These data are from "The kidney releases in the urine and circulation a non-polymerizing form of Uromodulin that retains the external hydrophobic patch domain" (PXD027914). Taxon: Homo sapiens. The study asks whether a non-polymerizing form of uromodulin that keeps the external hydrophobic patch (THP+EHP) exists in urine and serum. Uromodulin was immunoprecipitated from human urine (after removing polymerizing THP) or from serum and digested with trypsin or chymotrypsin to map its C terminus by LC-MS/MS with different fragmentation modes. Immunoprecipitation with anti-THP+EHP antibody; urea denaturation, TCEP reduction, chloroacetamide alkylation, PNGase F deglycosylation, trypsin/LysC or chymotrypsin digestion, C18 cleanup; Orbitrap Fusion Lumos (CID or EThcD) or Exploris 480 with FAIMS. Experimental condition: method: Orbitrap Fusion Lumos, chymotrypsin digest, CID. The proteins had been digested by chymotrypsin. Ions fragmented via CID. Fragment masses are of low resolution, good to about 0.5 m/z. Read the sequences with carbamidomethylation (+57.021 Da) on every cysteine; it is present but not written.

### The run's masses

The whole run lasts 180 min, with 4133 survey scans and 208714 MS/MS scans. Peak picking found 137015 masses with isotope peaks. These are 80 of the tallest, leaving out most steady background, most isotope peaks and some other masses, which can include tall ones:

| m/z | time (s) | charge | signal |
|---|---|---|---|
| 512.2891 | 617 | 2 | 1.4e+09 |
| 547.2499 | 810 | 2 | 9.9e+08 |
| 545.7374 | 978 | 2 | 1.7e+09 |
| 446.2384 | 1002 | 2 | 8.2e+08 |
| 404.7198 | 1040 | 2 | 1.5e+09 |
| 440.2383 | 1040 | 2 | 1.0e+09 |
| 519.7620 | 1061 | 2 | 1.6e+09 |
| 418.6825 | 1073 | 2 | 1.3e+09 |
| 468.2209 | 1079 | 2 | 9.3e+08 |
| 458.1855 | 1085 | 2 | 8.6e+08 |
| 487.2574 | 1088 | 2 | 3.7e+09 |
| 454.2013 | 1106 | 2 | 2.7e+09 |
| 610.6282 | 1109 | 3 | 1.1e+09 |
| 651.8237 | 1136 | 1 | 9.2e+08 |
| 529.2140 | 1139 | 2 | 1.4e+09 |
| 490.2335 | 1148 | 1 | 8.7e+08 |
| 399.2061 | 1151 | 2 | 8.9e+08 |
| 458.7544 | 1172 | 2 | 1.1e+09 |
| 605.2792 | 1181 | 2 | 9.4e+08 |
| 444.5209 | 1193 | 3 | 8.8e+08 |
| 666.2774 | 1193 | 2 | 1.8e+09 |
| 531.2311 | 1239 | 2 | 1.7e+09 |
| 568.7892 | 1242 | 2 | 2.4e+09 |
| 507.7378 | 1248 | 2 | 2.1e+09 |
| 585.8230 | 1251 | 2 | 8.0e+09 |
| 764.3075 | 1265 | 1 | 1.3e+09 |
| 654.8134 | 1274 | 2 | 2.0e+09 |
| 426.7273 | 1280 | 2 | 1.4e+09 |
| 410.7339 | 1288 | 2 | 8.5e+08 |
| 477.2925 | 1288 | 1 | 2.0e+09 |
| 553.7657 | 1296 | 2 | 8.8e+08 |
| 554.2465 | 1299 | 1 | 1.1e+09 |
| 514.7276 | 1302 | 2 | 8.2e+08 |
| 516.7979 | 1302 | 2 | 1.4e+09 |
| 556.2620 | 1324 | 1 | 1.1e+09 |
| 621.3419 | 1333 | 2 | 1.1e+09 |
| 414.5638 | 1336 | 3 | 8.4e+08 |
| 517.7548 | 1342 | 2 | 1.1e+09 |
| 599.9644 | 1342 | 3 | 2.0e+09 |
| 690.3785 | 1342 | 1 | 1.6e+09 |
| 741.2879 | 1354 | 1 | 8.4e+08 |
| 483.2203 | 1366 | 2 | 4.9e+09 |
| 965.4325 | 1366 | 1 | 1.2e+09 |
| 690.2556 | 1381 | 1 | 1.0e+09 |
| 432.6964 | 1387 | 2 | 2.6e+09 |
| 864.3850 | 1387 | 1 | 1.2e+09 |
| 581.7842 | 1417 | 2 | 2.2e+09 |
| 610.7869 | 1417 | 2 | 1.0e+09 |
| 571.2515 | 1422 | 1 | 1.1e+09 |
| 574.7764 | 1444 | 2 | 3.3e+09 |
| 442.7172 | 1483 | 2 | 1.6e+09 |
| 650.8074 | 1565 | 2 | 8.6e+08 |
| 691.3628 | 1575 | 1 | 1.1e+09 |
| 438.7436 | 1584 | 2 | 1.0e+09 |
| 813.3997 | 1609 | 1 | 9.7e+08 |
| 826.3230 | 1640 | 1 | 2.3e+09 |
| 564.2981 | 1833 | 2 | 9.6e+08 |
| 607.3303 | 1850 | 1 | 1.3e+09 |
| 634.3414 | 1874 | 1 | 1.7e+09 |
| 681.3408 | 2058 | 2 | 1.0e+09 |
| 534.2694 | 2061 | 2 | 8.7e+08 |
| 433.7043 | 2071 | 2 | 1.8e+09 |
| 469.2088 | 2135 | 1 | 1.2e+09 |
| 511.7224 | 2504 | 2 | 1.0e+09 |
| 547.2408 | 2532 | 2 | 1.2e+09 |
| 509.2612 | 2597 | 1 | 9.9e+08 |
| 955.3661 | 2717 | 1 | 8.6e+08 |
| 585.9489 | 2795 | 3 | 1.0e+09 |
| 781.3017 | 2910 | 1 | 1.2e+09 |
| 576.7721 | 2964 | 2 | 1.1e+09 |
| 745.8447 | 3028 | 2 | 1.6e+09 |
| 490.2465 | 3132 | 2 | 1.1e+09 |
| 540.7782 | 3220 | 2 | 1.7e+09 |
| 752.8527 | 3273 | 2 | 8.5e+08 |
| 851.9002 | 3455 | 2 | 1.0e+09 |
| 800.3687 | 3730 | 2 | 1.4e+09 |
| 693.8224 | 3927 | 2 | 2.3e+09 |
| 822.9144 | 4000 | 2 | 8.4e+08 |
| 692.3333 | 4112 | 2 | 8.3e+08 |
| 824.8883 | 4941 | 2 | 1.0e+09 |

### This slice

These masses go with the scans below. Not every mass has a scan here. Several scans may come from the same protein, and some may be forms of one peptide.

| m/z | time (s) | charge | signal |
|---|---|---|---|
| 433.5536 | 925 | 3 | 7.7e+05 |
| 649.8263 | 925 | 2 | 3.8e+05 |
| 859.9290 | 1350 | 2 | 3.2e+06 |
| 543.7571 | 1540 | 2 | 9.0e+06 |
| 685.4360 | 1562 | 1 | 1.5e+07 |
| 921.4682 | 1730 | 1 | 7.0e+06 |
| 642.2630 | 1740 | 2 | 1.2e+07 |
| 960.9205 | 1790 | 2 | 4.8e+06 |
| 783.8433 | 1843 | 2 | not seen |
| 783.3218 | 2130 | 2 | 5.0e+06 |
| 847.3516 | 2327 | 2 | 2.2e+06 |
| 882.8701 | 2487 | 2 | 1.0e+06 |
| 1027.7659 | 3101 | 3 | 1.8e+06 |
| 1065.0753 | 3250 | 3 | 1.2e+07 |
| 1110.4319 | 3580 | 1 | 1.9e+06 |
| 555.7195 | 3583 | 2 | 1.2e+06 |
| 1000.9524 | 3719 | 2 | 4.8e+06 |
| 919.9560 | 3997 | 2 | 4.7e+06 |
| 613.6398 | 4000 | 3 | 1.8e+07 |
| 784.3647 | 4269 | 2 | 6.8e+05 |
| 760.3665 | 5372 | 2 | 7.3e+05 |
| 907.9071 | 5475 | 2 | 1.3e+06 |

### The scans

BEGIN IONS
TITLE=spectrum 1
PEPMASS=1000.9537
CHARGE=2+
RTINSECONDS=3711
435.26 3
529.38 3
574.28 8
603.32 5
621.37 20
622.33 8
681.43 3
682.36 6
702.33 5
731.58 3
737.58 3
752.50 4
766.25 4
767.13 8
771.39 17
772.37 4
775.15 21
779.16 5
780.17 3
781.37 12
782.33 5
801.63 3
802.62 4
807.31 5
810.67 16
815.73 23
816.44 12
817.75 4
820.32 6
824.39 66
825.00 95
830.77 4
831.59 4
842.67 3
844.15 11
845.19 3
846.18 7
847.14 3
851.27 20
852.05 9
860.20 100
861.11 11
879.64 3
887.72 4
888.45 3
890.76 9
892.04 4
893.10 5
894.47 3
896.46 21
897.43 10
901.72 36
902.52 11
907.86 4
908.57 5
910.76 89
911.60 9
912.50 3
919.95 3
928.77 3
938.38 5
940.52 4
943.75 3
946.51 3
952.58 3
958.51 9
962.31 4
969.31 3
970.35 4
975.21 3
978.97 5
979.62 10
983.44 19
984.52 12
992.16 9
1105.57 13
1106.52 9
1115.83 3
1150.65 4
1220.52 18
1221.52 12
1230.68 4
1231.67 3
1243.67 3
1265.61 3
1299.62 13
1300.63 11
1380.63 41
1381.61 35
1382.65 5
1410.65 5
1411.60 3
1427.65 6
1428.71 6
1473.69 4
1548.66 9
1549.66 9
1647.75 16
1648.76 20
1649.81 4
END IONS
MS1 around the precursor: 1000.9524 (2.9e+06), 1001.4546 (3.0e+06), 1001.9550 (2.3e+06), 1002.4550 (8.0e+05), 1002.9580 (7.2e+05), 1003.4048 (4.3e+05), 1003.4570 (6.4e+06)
Marked peaks:
- y6, 621.37
- y7, 781.37
- y8, 894.47
- y11, 1105.57
- y13, 1299.62
- y14, 1427.65
- b5, 574.28
- b6, 702.33
- b8, 896.46
- b12, 1220.52
- b13, 1380.63
- b15, 1548.66
- b16, 1647.75
- b16 2+, 824.39
- b17 2+, 860.20
- b18 2+, 910.76
- y4-H2O, 435.26
- y6-H2O, 603.32
- y14-NH3, 1410.65
- precursor-H2O 2+, 992.16
- y6 M+1, 622.33
- y7 M+1, 782.33
- b8 M+1, 897.43
- y11 M+1, 1106.52
- b12 M+1, 1221.52
- y13 M+1, 1300.63
- b13 M+1, 1381.61
- y14-NH3 M+1, 1411.60
- y14 M+1, 1428.71
- b15 M+1, 1549.66
What it could be:
1. DACQVQGHPGGLCPAVATY: 0.99

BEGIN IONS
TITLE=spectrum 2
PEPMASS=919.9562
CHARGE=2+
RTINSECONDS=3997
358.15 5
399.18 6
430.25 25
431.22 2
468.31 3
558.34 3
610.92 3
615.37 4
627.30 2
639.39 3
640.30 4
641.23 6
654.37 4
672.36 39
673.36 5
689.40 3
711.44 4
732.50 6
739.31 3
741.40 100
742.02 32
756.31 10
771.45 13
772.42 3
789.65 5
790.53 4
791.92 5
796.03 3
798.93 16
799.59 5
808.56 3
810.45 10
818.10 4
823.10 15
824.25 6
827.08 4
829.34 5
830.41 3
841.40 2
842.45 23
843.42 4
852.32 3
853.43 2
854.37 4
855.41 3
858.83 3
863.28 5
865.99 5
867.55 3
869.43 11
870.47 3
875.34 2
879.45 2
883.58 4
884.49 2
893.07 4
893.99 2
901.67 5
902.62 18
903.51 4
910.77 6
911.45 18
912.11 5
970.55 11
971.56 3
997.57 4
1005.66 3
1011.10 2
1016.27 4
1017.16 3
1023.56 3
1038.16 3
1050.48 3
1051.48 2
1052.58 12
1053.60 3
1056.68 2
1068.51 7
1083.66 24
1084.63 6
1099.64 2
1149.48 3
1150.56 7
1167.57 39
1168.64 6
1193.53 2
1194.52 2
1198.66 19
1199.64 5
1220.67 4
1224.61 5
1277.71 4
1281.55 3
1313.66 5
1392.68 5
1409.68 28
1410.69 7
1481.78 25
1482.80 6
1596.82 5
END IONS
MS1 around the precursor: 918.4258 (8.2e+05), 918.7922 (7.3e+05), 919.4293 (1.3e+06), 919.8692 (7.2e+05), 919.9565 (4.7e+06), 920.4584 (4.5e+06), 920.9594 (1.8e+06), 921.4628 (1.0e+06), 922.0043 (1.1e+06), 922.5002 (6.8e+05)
Marked peaks:
- y4, 430.25
- y5, 558.34
- y6, 615.37
- y7, 672.36
- y8, 771.45
- y9, 842.45
- y10, 970.55
- y11, 1083.66
- y12, 1198.66
- y13, 1313.66
- y15, 1481.78
- y15 2+, 741.40
- y16, 1596.82
- y16 2+, 798.93
- b3, 358.15
- b6, 641.23
- b7, 756.31
- b8, 869.43
- b9, 997.57
- b10, 1068.51
- b11, 1167.57
- b12, 1224.61
- b13, 1281.55
- b14, 1409.68
- y7-H2O, 654.37
- b7-NH3, 739.31
- b8-NH3, 852.32
- b10-H2O, 1050.48
- b11-H2O, 1149.48
- b11-NH3, 1150.56
- b14-NH3, 1392.68
- a8, 841.40
- y4 M+1, 431.22
- y7 M+1, 673.36
- y8 M+1, 772.42
- y9 M+1, 843.42
- b8 M+1, 870.47
- y10 M+1, 971.56
- y11 M+1, 1084.63
- b11 M+1, 1168.64
- y12 M+1, 1199.64
- b14 M+1, 1410.69
- y15 M+1, 1482.80
What it could be:
1. NQDPADDLKAVGGKPAGW: 0.99

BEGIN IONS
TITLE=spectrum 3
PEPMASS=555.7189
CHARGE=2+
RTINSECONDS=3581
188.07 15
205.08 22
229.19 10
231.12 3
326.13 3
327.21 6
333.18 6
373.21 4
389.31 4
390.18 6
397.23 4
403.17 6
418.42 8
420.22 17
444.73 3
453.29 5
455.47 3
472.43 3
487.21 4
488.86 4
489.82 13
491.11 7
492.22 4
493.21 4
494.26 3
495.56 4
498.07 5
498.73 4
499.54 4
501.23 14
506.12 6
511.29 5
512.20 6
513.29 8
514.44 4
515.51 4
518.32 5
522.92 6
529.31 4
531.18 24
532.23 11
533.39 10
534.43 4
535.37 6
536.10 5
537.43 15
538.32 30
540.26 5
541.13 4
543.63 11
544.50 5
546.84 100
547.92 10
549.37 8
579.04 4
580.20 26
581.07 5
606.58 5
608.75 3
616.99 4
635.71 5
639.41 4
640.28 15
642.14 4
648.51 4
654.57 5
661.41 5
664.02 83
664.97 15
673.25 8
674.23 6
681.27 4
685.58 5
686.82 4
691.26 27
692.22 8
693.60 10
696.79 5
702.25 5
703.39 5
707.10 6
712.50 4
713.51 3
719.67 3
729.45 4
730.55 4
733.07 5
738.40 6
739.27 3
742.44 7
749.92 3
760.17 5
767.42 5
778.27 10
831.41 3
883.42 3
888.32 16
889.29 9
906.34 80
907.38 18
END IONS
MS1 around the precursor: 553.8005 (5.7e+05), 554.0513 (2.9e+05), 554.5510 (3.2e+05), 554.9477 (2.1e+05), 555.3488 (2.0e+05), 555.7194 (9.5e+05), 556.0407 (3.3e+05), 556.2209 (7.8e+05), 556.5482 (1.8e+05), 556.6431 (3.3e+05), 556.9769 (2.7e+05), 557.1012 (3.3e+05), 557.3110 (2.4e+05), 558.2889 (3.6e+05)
Marked peaks:
- y1, 205.08
- y2, 333.18
- y3, 420.22
- y4, 580.20
- y5, 681.27
- b3, 373.21
- b5, 531.18
- b6, 691.26
- b7, 778.27
- b8, 906.34
- y1-NH3, 188.07
- y3-NH3, 403.17
- b5-H2O, 513.29
- b6-H2O, 673.25
- b8-H2O, 888.32
- precursor-H2O 2+, 546.84
- b5 M+1, 532.23
- y4 M+1, 581.07
- b6 M+1, 692.22
- b8 M+1, 907.38
What it could be:
1. WADGTCSQW: 0.99

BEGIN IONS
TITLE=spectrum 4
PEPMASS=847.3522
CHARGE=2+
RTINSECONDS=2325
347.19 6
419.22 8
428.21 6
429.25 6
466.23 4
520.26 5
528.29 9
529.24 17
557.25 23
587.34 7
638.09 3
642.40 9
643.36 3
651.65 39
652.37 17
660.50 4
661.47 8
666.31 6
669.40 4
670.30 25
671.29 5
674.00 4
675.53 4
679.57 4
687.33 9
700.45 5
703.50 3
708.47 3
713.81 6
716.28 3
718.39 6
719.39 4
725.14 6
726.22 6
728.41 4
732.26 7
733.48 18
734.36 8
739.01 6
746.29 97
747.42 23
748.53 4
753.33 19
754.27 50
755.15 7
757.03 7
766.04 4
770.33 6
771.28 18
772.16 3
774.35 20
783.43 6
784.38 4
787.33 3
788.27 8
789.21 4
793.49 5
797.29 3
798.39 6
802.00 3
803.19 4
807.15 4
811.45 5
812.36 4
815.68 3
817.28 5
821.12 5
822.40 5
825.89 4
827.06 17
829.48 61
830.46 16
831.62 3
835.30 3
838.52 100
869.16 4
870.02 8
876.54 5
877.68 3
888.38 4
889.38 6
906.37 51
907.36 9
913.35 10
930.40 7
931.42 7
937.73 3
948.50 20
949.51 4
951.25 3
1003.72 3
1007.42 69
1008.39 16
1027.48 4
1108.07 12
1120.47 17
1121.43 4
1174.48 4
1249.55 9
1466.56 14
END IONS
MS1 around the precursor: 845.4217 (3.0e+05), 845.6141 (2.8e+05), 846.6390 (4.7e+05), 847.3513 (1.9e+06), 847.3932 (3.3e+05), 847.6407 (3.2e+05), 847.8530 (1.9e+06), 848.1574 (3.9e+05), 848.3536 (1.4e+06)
Marked peaks:
- y4, 520.26
- y6, 746.29
- y7, 906.37
- y8, 1007.42
- y9, 1120.47
- y10, 1249.55
- y12, 1466.56
- b6, 687.33
- b7, 788.27
- b8, 948.50
- b10, 1174.48
- y7-H2O, 888.38
- y7-NH3, 889.38
- y13-H2O 2+, 774.35
- b4-NH3, 428.21
- b5-NH3, 557.25
- b6-H2O, 669.40
- b6-NH3, 670.30
- b7-H2O, 770.33
- b7-NH3, 771.28
- b8-H2O, 930.40
- b8-NH3, 931.42
- b9-H2O, 1027.48
- precursor-H2O 2+, 838.52
- b6-NH3 M+1, 671.29
- y6 M+1, 747.42
- b7-NH3 M+1, 772.16
- b7 M+1, 789.21
- y7 M+1, 907.36
- b8 M+1, 949.51
- y8 M+1, 1008.39
- y9 M+1, 1121.43
What it could be:
1. QVGCEITCPENSHY: 0.99

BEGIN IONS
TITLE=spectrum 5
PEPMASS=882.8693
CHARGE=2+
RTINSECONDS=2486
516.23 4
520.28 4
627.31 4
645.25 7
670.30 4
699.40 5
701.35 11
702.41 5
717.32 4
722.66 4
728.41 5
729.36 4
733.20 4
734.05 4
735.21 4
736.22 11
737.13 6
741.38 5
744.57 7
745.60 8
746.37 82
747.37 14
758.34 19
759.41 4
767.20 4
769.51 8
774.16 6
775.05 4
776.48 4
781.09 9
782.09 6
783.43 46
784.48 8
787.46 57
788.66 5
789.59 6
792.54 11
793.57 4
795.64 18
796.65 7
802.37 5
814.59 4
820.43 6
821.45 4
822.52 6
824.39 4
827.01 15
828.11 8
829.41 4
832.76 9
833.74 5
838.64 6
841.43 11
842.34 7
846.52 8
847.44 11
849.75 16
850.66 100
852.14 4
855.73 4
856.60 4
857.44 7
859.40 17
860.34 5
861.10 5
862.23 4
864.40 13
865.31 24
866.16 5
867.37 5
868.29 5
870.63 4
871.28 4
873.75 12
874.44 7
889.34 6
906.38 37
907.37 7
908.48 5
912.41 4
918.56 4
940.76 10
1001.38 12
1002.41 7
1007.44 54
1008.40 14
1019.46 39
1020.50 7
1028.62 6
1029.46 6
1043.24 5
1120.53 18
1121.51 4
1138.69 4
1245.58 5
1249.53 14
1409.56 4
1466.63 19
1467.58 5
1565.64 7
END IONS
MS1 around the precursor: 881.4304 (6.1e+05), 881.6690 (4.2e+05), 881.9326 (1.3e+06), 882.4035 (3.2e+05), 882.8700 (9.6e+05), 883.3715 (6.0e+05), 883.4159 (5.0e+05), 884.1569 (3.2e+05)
Compared with scan 4, the neutral mass is about 71.03 Da heavier. The peaks in common include scan 4's y4, y6, y7, y8, y9, y10 and y12. Moved by the same mass: scan 4's b6 to 758.34 (b7 here), b7 to 859.40 (b8 here), b8 to 1019.46 (b9 here), b10 to 1245.58 (b11 here).
Marked peaks:
- y4, 520.28
- y6, 746.37
- y7, 906.38
- y8, 1007.44
- y9, 1120.53
- y10, 1249.53
- y11, 1409.56
- y12, 1466.63
- y13 2+, 783.43
- y14 2+, 847.44
- b5, 516.23
- b6, 645.25
- b7, 758.34
- b8, 859.40
- b9, 1019.46
- b11, 1245.58
- b14 2+, 792.54
- y6-H2O, 728.41
- y7-NH3, 889.34
- b6-H2O, 627.31
- b7-NH3, 741.38
- b8-H2O, 841.43
- b9-H2O, 1001.38
- precursor-H2O 2+, 873.75
- y6 M+1, 747.37
- b7 M+1, 759.41
- b8 M+1, 860.34
- y7 M+1, 907.37
- y8 M+1, 1008.40
- b9 M+1, 1020.50
- y9 M+1, 1121.51
- y12 M+1, 1467.58
What it could be:
1. AQVGCEITCPENSHY: 0.99

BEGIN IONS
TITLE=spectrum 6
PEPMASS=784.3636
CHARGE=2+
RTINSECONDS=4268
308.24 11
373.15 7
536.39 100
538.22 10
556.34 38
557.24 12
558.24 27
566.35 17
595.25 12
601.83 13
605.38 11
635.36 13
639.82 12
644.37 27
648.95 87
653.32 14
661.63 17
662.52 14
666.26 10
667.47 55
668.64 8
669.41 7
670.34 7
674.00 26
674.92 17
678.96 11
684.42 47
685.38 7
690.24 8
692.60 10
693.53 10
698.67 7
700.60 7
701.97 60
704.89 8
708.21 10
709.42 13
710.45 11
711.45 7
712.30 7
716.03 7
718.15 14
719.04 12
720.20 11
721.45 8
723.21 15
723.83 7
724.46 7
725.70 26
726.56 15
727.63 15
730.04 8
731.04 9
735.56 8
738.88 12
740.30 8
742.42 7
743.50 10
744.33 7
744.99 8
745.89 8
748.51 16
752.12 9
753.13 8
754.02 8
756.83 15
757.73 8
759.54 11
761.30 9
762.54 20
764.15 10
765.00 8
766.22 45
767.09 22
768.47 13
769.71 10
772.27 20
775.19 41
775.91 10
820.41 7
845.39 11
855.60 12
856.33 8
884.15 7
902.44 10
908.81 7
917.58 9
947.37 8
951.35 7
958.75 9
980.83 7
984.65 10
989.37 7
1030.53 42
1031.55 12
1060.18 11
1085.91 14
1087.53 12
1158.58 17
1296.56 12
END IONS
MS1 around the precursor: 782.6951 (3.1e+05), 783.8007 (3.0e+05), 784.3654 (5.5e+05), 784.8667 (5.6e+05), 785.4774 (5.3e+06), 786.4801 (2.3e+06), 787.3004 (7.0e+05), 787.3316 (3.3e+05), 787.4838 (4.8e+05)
Marked peaks:
- y5, 538.22
- y7, 748.51
- y8, 845.39
- y9, 902.44
- y12, 1296.56
- y12 2+, 648.95
- y13 2+, 684.42
- b6, 666.26
- b7, 723.21
- b8, 820.41
- b9, 917.58
- b10, 1030.53
- b11, 1087.53
- b12, 1158.58
- b14 2+, 701.97
- precursor-H2O 2+, 775.19
- b10 M+1, 1031.55
What it could be:
1. LSAPCHGPPLGAEN[Deamidated]F: 0.98

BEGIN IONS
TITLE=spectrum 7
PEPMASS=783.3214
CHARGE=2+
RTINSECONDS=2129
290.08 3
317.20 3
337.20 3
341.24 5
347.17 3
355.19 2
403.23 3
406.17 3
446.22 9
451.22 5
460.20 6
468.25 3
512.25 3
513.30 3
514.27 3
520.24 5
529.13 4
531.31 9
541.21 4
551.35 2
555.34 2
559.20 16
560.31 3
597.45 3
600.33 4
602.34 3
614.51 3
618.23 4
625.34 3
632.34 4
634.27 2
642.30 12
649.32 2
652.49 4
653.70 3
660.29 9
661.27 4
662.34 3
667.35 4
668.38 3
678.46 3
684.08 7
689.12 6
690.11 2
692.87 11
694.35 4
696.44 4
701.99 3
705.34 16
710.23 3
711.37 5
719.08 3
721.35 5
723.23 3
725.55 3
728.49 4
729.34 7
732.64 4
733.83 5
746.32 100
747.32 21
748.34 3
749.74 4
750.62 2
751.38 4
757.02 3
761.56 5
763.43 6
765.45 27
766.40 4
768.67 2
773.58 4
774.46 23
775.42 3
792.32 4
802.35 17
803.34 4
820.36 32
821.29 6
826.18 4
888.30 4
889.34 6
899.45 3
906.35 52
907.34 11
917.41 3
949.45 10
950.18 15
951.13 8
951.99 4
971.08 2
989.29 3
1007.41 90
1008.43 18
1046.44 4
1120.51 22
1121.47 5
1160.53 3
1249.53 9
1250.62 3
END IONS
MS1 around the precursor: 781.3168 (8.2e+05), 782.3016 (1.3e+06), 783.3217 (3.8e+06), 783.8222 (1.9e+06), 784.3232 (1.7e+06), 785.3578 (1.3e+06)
Against scan 4, the neutral mass is about 128.06 Da lighter. Shared peaks include that scan's y4, y6, y7, y8, y9 and y10. Shifted by that mass: scan 4's b6 to 559.20 (b5 here), b7 to 660.29 (b6 here), b8 to 820.36 (b7 here), b10 to 1046.44 (b9 here).
Marked peaks:
- y3, 406.17
- y4, 520.24
- y5, 649.32
- y6, 746.32
- y7, 906.35
- y8, 1007.41
- y9, 1120.51
- y10, 1249.53
- y11 2+, 705.34
- b3, 317.20
- b4, 446.22
- b5, 559.20
- b6, 660.29
- b7, 820.36
- b8, 917.41
- b9, 1046.44
- b10, 1160.53
- b12 2+, 692.87
- y6-NH3, 729.34
- y7-H2O, 888.30
- b5-H2O, 541.21
- b6-H2O, 642.30
- b7-H2O, 802.35
- b8-H2O, 899.45
- a5, 531.31
- precursor-H2O 2+, 774.46
- b5 M+1, 560.31
- b6 M+1, 661.27
- y6 M+1, 747.32
- b7-H2O M+1, 803.34
- b7 M+1, 821.29
- y7 M+1, 907.34
- y8 M+1, 1008.43
- y9 M+1, 1121.47
- y10 M+1, 1250.62
What it could be:
1. VGCEITCPENSHY: 0.99

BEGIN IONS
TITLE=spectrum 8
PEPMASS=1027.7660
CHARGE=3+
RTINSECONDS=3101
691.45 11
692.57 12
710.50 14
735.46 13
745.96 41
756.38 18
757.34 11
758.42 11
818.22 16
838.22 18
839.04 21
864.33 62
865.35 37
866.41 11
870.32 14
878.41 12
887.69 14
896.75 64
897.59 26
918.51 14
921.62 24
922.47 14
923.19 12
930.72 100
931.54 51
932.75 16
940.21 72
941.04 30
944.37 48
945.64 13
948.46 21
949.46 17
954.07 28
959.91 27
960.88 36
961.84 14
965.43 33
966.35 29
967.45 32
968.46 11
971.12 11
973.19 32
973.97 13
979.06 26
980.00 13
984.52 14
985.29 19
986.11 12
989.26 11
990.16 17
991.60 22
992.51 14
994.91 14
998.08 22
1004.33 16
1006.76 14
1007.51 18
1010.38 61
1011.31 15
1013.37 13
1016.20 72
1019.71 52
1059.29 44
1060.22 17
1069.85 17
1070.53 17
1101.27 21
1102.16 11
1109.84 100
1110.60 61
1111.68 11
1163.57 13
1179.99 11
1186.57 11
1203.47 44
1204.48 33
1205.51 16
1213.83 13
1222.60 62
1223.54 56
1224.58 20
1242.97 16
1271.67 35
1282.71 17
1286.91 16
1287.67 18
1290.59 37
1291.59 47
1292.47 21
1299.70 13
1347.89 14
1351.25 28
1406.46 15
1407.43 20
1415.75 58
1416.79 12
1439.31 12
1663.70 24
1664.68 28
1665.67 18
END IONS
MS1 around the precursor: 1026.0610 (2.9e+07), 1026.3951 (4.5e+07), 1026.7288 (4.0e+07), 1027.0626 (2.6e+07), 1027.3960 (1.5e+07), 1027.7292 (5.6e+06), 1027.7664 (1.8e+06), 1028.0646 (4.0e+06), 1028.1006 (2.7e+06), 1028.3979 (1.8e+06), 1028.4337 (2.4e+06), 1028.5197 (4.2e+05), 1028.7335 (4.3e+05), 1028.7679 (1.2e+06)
Marked peaks:
- y7, 864.33
- y8, 965.43
- y14, 1663.70
- y15 2+, 896.75
- y16 2+, 940.21
- y21 2+, 1242.97
- b10, 944.37
- b12, 1203.47
- b13, 1290.59
- b18 2+, 930.72
- b19 2+, 979.06
- b20 2+, 1059.29
- b21 2+, 1109.84
- b15 2+ or b8, 758.42
- y10 or b23 2+, 1222.60
- y7 M+1, 865.35
- b12 M+1, 1204.48
- y14 M+1, 1664.68
What it could be:
1. QVGGAQGCGECVSKPCPSPCTPEQQESF: 0.90

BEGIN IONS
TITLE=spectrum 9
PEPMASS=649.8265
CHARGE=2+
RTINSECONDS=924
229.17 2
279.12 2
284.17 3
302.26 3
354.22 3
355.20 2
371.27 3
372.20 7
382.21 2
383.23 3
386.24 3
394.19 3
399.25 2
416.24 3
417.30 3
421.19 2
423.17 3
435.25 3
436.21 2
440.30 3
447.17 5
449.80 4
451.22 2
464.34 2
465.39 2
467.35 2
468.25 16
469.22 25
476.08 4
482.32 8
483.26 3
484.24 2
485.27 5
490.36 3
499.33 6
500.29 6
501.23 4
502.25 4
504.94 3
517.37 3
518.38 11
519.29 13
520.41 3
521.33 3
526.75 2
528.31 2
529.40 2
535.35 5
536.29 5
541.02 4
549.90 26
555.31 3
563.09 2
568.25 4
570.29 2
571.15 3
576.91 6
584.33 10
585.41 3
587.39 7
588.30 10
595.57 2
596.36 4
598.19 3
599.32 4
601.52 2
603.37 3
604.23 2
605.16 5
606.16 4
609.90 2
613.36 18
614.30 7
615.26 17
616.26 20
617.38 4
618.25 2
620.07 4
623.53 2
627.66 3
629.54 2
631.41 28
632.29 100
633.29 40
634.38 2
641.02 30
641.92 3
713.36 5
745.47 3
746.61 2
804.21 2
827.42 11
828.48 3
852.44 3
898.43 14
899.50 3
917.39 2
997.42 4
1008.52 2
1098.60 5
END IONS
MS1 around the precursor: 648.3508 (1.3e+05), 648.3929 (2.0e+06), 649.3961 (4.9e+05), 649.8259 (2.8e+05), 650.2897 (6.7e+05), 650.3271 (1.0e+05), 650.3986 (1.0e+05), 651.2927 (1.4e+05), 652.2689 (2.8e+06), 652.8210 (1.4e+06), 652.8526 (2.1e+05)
Marked peaks:
- y4, 447.17
- y5, 584.33
- y6, 713.36
- y7, 827.42
- y8, 898.43
- y9, 997.42
- y10, 1098.60
- y10 2+, 549.90
- b3, 302.26
- b8, 852.44
- b9, 1008.52
- b3-H2O, 284.17
- b4-H2O, 383.23
- precursor-H2O 2+, 641.02
- y5 M+1, 585.41
- y7 M+1, 828.48
- y8 M+1, 899.50
What it could be:
1. TVTVANEHRGSQ: 0.99

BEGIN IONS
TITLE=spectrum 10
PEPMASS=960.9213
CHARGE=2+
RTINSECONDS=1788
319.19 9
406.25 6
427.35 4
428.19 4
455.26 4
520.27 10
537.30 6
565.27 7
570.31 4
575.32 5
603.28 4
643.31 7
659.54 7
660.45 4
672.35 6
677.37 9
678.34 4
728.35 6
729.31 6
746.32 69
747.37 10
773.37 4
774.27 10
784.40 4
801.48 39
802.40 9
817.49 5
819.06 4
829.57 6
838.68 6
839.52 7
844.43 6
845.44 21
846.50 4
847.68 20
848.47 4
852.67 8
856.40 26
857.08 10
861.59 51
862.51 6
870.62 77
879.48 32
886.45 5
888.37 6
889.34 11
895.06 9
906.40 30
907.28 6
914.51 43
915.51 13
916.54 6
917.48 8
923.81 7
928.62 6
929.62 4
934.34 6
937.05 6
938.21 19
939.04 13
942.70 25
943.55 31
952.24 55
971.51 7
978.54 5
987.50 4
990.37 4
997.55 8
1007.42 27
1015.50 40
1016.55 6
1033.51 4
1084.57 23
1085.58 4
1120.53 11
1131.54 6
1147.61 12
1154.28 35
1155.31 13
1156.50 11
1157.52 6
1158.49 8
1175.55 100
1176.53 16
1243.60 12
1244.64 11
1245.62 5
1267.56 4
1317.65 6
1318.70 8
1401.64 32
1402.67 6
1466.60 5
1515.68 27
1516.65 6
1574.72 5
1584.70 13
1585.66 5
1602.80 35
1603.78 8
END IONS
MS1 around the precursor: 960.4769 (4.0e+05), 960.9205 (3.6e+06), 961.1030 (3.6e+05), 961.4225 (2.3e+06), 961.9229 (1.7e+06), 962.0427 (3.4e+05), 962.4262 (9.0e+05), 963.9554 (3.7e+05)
Against scan 5, this peptide measures about 156.10 Da heavier. Recurring here: scan 5's y4, y6, y7, y8, y9, y12 and y14 2+. Shifted by that mass: scan 5's b5 to 672.35 (b6 here), b6 to 801.48 (b7 here), b7 to 914.51 (b8 here), b8 to 1015.50 (b9 here), b9 to 1175.55 (b10 here).
Marked peaks:
- y2, 319.19
- y3, 406.25
- y4, 520.27
- y6, 746.32
- y7, 906.40
- y8, 1007.42
- y9, 1120.53
- y12, 1466.60
- y14 2+, 847.68
- b4, 455.26
- b6, 672.35
- b7, 801.48
- b8, 914.51
- b9, 1015.50
- b10, 1175.55
- b12, 1401.64
- b13, 1515.68
- b14, 1602.80
- b15 2+, 870.62
- y6-H2O, 728.35
- y6-NH3, 729.31
- y7-H2O, 888.37
- y7-NH3, 889.34
- y8-NH3, 990.37
- b7-NH3, 784.40
- b9-H2O, 997.55
- b10-NH3, 1158.49
- b14-H2O, 1584.70
- a4, 427.35
- a7, 773.37
- a8, 886.45
- a9, 987.50
- a14, 1574.72
- precursor-H2O 2+, 952.24
- y6 M+1, 747.37
- b7 M+1, 802.40
- y7 M+1, 907.28
- b8 M+1, 915.51
- b9 M+1, 1016.55
- b10 M+1, 1176.53
- b12 M+1, 1402.67
- b13 M+1, 1516.65
- b14 M+1, 1603.78
What it could be:
1. RAQVGCEITCPENSHY: 0.99

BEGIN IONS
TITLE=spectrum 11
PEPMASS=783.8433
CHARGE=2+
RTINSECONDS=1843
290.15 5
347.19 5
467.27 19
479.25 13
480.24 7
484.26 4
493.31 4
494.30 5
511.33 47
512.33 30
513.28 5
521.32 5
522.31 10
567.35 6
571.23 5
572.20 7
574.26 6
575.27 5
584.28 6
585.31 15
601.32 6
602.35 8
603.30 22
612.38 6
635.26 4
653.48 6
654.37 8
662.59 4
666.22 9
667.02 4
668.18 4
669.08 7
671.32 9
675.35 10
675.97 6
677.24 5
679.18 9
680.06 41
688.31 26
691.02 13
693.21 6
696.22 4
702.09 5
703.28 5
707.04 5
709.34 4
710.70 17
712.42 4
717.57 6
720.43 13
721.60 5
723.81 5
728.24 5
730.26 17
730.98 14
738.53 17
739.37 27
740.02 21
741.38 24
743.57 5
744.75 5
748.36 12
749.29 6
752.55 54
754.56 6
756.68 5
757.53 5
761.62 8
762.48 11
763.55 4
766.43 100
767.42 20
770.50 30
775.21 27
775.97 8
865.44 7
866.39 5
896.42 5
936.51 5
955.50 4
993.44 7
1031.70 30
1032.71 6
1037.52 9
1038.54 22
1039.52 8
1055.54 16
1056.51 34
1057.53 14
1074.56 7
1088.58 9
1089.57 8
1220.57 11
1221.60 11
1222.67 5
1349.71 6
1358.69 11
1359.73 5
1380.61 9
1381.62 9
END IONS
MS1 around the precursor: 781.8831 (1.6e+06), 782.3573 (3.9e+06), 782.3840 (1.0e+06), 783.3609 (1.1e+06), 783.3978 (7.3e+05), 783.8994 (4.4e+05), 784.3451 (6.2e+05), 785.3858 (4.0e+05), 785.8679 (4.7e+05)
Compared with scan 1, this peptide measures about 434.22 Da lighter. Recurring here: that scan's b8. Moved by the same mass: scan 1's y11 to 671.32 (y7 here), y13 to 865.44 (y9 here).
Marked peaks:
- y7, 671.32
- y9, 865.44
- b8, 896.42
- b14 2+, 739.37
- b7-H2O, 741.38
- y13 2+ or b13 2+, 691.02
- y12 or b12, 1220.57
- y13 or b13, 1380.61
What it could be:
1. DACQVQGHPGGLCPA: 0.60
2. other: 0.40

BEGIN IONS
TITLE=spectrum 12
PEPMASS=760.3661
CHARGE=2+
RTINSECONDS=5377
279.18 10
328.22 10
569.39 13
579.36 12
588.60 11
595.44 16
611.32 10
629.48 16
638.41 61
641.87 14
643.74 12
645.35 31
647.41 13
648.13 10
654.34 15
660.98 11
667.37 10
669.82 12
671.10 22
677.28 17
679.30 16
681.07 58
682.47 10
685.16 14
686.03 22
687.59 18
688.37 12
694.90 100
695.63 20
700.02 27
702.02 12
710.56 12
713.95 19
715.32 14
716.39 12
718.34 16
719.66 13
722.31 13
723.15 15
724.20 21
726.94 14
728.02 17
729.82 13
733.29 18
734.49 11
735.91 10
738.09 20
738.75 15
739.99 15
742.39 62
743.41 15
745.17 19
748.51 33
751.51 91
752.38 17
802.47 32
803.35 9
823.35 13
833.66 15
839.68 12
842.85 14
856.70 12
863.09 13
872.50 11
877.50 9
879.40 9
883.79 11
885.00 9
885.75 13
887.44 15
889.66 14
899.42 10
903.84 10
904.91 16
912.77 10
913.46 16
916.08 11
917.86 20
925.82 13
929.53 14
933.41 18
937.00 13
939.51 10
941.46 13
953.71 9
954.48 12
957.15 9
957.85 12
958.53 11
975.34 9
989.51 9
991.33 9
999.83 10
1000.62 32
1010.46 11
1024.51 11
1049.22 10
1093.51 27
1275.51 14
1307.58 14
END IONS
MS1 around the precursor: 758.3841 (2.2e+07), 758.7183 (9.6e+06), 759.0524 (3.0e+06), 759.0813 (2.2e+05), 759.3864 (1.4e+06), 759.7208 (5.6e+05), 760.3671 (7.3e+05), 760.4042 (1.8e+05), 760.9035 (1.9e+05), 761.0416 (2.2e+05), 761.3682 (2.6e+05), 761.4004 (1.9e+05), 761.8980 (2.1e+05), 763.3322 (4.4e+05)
Marked peaks:
- y8, 802.47
- y9, 933.41
- y10, 1093.51
- y12, 1307.58
- b3, 328.22
- b6, 718.34
- b12, 1275.51
- b12 2+, 638.41
- b13 2+, 694.90
- y12-H2O 2+, 645.35
- b5-H2O, 569.39
- precursor-H2O 2+, 751.51
- y8 M+1, 803.35
What it could be:
1. VLDVCMGGGDRDIL: 0.99

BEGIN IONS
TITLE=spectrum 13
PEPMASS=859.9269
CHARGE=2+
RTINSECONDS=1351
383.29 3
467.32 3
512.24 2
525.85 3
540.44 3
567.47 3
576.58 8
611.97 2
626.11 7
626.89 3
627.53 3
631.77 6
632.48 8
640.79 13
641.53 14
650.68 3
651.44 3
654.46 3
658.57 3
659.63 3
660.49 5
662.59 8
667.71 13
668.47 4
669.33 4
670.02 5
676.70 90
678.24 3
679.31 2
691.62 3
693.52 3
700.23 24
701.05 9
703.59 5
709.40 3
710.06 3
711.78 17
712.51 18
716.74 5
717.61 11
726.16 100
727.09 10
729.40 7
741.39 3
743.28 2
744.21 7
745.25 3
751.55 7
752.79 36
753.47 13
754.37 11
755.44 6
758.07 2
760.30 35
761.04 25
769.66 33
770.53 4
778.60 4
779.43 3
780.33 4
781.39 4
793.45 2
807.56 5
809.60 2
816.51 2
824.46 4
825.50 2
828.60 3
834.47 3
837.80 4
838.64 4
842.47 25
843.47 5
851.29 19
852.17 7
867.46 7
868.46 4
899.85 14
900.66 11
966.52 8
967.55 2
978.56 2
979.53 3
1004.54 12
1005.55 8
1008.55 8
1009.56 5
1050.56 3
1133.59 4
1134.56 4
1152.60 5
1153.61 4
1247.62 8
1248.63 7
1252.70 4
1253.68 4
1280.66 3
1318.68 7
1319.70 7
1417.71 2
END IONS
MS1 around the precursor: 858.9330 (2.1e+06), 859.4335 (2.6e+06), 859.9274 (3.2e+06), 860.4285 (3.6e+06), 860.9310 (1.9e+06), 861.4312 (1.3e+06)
Relative to scan 9, the neutral mass is about 420.20 Da heavier. Shared peaks include that scan's b9. Moved by the same mass: that scan's y4 to 867.46 (y8 here), y5 to 1004.54 (y9 here), y6 to 1133.59 (y10 here), y7 to 1247.62 (y11 here), y8 to 1318.68 (y12 here).
Marked peaks:
- y6, 654.46
- y8, 867.46
- y9, 1004.54
- y10, 1133.59
- y11, 1247.62
- y12, 1318.68
- y13, 1417.71
- y14 2+, 760.30
- b9, 1008.55
- b11, 1152.60
- b12, 1280.66
- b12 2+, 640.79
- b13 2+, 676.70
- b14 2+, 726.16
- b15 2+, 769.66
- b4-H2O, 383.29
- b8-H2O, 834.47
- precursor-H2O 2+, 851.29
- y8 M+1, 868.46
- y9 M+1, 1005.55
- b9 M+1, 1009.56
- b11 M+1, 1153.61
- y11 M+1, 1248.63
What it could be:
1. TVTVANEHRGSQAVSY: 0.99

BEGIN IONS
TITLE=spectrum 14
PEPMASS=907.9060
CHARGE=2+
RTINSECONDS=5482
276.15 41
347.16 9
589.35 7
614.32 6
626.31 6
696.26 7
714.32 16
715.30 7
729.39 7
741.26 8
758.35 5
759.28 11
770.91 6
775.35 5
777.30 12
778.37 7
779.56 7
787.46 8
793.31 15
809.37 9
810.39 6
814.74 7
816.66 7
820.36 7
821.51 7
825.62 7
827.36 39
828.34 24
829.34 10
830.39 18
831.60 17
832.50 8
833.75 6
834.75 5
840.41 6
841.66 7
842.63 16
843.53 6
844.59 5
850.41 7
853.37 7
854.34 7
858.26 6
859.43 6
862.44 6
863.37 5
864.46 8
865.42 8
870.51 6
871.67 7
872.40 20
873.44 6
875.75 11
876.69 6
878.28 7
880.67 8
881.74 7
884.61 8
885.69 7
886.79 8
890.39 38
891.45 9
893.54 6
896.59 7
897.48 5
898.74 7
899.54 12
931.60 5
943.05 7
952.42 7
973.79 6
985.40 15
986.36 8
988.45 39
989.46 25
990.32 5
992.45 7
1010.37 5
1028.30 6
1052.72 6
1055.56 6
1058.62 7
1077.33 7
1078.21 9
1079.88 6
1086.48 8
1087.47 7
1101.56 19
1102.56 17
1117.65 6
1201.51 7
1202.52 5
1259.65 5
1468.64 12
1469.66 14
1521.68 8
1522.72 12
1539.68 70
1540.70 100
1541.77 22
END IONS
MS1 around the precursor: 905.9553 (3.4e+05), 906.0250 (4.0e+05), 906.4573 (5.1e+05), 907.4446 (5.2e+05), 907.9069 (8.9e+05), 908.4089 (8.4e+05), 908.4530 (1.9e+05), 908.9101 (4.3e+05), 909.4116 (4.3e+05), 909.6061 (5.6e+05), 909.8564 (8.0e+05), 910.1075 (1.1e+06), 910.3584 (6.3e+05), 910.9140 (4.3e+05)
Marked peaks:
- y2, 276.15
- y3, 347.16
- y6, 614.32
- y7, 729.39
- y8, 830.39
- y10, 988.45
- y11, 1101.56
- b8, 714.32
- b9, 827.36
- b11, 985.40
- b12, 1086.48
- b13, 1201.51
- b16, 1468.64
- b17, 1539.68
- b8-H2O, 696.26
- b9-H2O, 809.37
- b17-H2O, 1521.68
- b8 M+1, 715.30
- b9 M+1, 828.34
- b11 M+1, 986.36
- y10 M+1, 989.46
- b12 M+1, 1087.47
- y11 M+1, 1102.56
- b13 M+1, 1202.52
What it could be:
1. GGPDACGVISATDGPLAPC: 0.90

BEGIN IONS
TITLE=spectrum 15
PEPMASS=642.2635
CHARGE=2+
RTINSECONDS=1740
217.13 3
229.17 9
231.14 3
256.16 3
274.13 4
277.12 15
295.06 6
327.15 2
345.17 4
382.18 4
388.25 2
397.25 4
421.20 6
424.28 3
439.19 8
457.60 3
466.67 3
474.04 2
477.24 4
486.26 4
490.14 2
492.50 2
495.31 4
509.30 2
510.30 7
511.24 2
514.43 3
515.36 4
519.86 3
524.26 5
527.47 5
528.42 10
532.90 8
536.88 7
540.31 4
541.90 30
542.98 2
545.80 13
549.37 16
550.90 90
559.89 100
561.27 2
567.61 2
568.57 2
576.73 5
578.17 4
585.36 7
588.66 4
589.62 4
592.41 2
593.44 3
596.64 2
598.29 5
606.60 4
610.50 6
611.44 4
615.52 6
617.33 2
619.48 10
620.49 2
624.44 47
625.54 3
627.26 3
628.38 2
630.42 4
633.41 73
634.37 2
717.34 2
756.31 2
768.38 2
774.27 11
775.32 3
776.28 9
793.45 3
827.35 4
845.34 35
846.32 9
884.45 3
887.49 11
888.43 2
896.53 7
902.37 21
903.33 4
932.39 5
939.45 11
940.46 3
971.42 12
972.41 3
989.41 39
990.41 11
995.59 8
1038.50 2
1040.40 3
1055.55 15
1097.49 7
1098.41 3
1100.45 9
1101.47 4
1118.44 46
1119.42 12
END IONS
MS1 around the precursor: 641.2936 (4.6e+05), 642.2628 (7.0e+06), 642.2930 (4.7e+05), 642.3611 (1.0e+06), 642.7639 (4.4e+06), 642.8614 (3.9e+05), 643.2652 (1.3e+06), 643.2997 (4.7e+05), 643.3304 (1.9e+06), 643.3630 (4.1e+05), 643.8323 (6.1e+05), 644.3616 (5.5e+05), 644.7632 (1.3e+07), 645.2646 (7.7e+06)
Marked peaks:
- y2, 295.06
- y3, 382.18
- y4, 439.19
- y5, 510.30
- y7, 776.28
- y8, 939.45
- y9, 1040.40
- y10, 1097.49
- y10 2+, 549.37
- b4, 345.17
- b7, 774.27
- b8, 845.34
- b9, 902.37
- b10, 989.41
- b11, 1118.44
- b11 2+, 559.89
- y2-H2O, 277.12
- y4-H2O, 421.20
- b4-H2O, 327.15
- b5-H2O, 490.14
- b6-H2O, 627.26
- b7-H2O, 756.31
- b8-H2O, 827.35
- b9-H2O, 884.45
- b10-H2O, 971.42
- b11-H2O, 1100.45
- precursor-H2O 2+, 633.41
- y5 M+1, 511.24
- b7 M+1, 775.32
- b8 M+1, 846.32
- b9 M+1, 903.33
- y8 M+1, 940.46
- b10 M+1, 990.41
- y10 M+1, 1098.41
- b11 M+1, 1119.42
What it could be:
1. AN[Deamidated]GTYHEAGSEF: 0.98

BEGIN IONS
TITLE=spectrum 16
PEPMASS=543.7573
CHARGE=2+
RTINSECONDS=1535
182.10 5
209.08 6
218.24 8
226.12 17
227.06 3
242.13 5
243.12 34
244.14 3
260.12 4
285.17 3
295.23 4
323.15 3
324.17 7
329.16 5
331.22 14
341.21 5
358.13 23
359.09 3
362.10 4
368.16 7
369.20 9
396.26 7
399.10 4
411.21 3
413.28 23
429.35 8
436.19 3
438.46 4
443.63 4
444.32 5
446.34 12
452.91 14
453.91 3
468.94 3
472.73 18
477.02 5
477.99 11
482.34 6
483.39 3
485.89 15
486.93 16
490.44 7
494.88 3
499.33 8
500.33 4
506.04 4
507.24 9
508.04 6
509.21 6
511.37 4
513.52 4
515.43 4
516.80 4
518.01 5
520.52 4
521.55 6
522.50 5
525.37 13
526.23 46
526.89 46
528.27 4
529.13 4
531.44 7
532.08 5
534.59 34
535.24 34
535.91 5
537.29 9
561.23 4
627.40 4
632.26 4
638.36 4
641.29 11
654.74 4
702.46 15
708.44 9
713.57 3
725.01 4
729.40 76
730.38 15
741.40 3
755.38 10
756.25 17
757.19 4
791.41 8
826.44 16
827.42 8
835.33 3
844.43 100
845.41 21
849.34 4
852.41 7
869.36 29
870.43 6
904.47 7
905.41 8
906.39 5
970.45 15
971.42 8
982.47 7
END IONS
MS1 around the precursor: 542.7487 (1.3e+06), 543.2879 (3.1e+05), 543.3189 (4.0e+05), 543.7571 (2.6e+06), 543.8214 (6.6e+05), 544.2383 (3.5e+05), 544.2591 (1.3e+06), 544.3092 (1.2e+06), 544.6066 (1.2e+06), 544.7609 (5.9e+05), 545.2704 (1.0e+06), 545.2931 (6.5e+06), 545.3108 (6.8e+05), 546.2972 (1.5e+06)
Compared with scan 2, the neutral mass is about 752.40 Da lighter. Shared peaks include that scan's b3, b6, b7 and b8. Shifted by that mass: that scan's y10 to 218.24 (y2 here), y11 to 331.22 (y3 here), y12 to 446.34 (y4 here), y13 to 561.23 (y5 here), y15 to 729.40 (y7 here).
Marked peaks:
- y2, 218.24
- y3, 331.22
- y4, 446.34
- y5, 561.23
- y6, 632.26
- y7, 729.40
- y8, 844.43
- y9 2+, 486.93
- b2, 243.12
- b3, 358.13
- b5, 526.23
- b6, 641.29
- b7, 756.25
- b8, 869.36
- y8-H2O, 826.44
- b2-NH3, 226.12
- b8-NH3, 852.41
- precursor-H2O 2+, 534.59
- b3 M+1, 359.09
- y7 M+1, 730.38
- b7 M+1, 757.19
- y8 M+1, 845.41
- b8 M+1, 870.43
What it could be:
1. NQDPADDLKA: 0.99

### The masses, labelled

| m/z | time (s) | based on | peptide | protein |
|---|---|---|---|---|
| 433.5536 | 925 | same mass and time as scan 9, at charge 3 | TVTVANEHRGSQ | FCGBP |
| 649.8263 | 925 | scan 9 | TVTVANEHRGSQ | FCGBP |
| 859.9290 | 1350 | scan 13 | TVTVANEHRGSQAVSY | FCGBP |
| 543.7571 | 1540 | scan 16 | NQDPADDLKA | FCGBP |
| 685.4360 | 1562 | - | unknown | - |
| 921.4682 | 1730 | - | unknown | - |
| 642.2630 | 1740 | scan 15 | AN[Deamidated]GTYHEAGSEF | FCGBP |
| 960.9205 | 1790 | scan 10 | RAQVGCEITCPENSHY | FCGBP |
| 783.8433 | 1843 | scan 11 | DACQVQGHPGGLCPA (uncertain) | FCGBP, if the peptide is right |
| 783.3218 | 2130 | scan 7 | VGCEITCPENSHY | FCGBP |
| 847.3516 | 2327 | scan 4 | QVGCEITCPENSHY | FCGBP |
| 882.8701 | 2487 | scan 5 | AQVGCEITCPENSHY | FCGBP |
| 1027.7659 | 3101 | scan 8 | QVGGAQGCGECVSKPCPSPCTPEQQESF | FCGBP |
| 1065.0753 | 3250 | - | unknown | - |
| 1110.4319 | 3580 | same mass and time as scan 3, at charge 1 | WADGTCSQW | FCGBP |
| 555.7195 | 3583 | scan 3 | WADGTCSQW | FCGBP |
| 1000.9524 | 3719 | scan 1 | DACQVQGHPGGLCPAVATY | FCGBP |
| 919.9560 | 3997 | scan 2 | NQDPADDLKAVGGKPAGW | FCGBP |
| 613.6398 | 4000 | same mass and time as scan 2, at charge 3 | NQDPADDLKAVGGKPAGW | FCGBP |
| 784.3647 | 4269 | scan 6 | LSAPCHGPPLGAEN[Deamidated]F | FCGBP |
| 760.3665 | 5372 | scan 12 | VLDVCMGGGDRDIL | FCGBP |
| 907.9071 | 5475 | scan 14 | GGPDACGVISATDGPLAPC | FCGBP |

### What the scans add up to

- Scans 1, 2, 3, 4, 5, 6, 7, 8, 9, 10, 12, 13, 14, 15 and 16: 15 peptides of IgGFc-binding protein (FCGBP, Q9Y6R7). These scans cover residues 1906-1919, 1941-1956, 2011-2031, 2098-2128, 2215-2279 and 2295-2313 of its 5405 residues. Scan 11 may belong here too.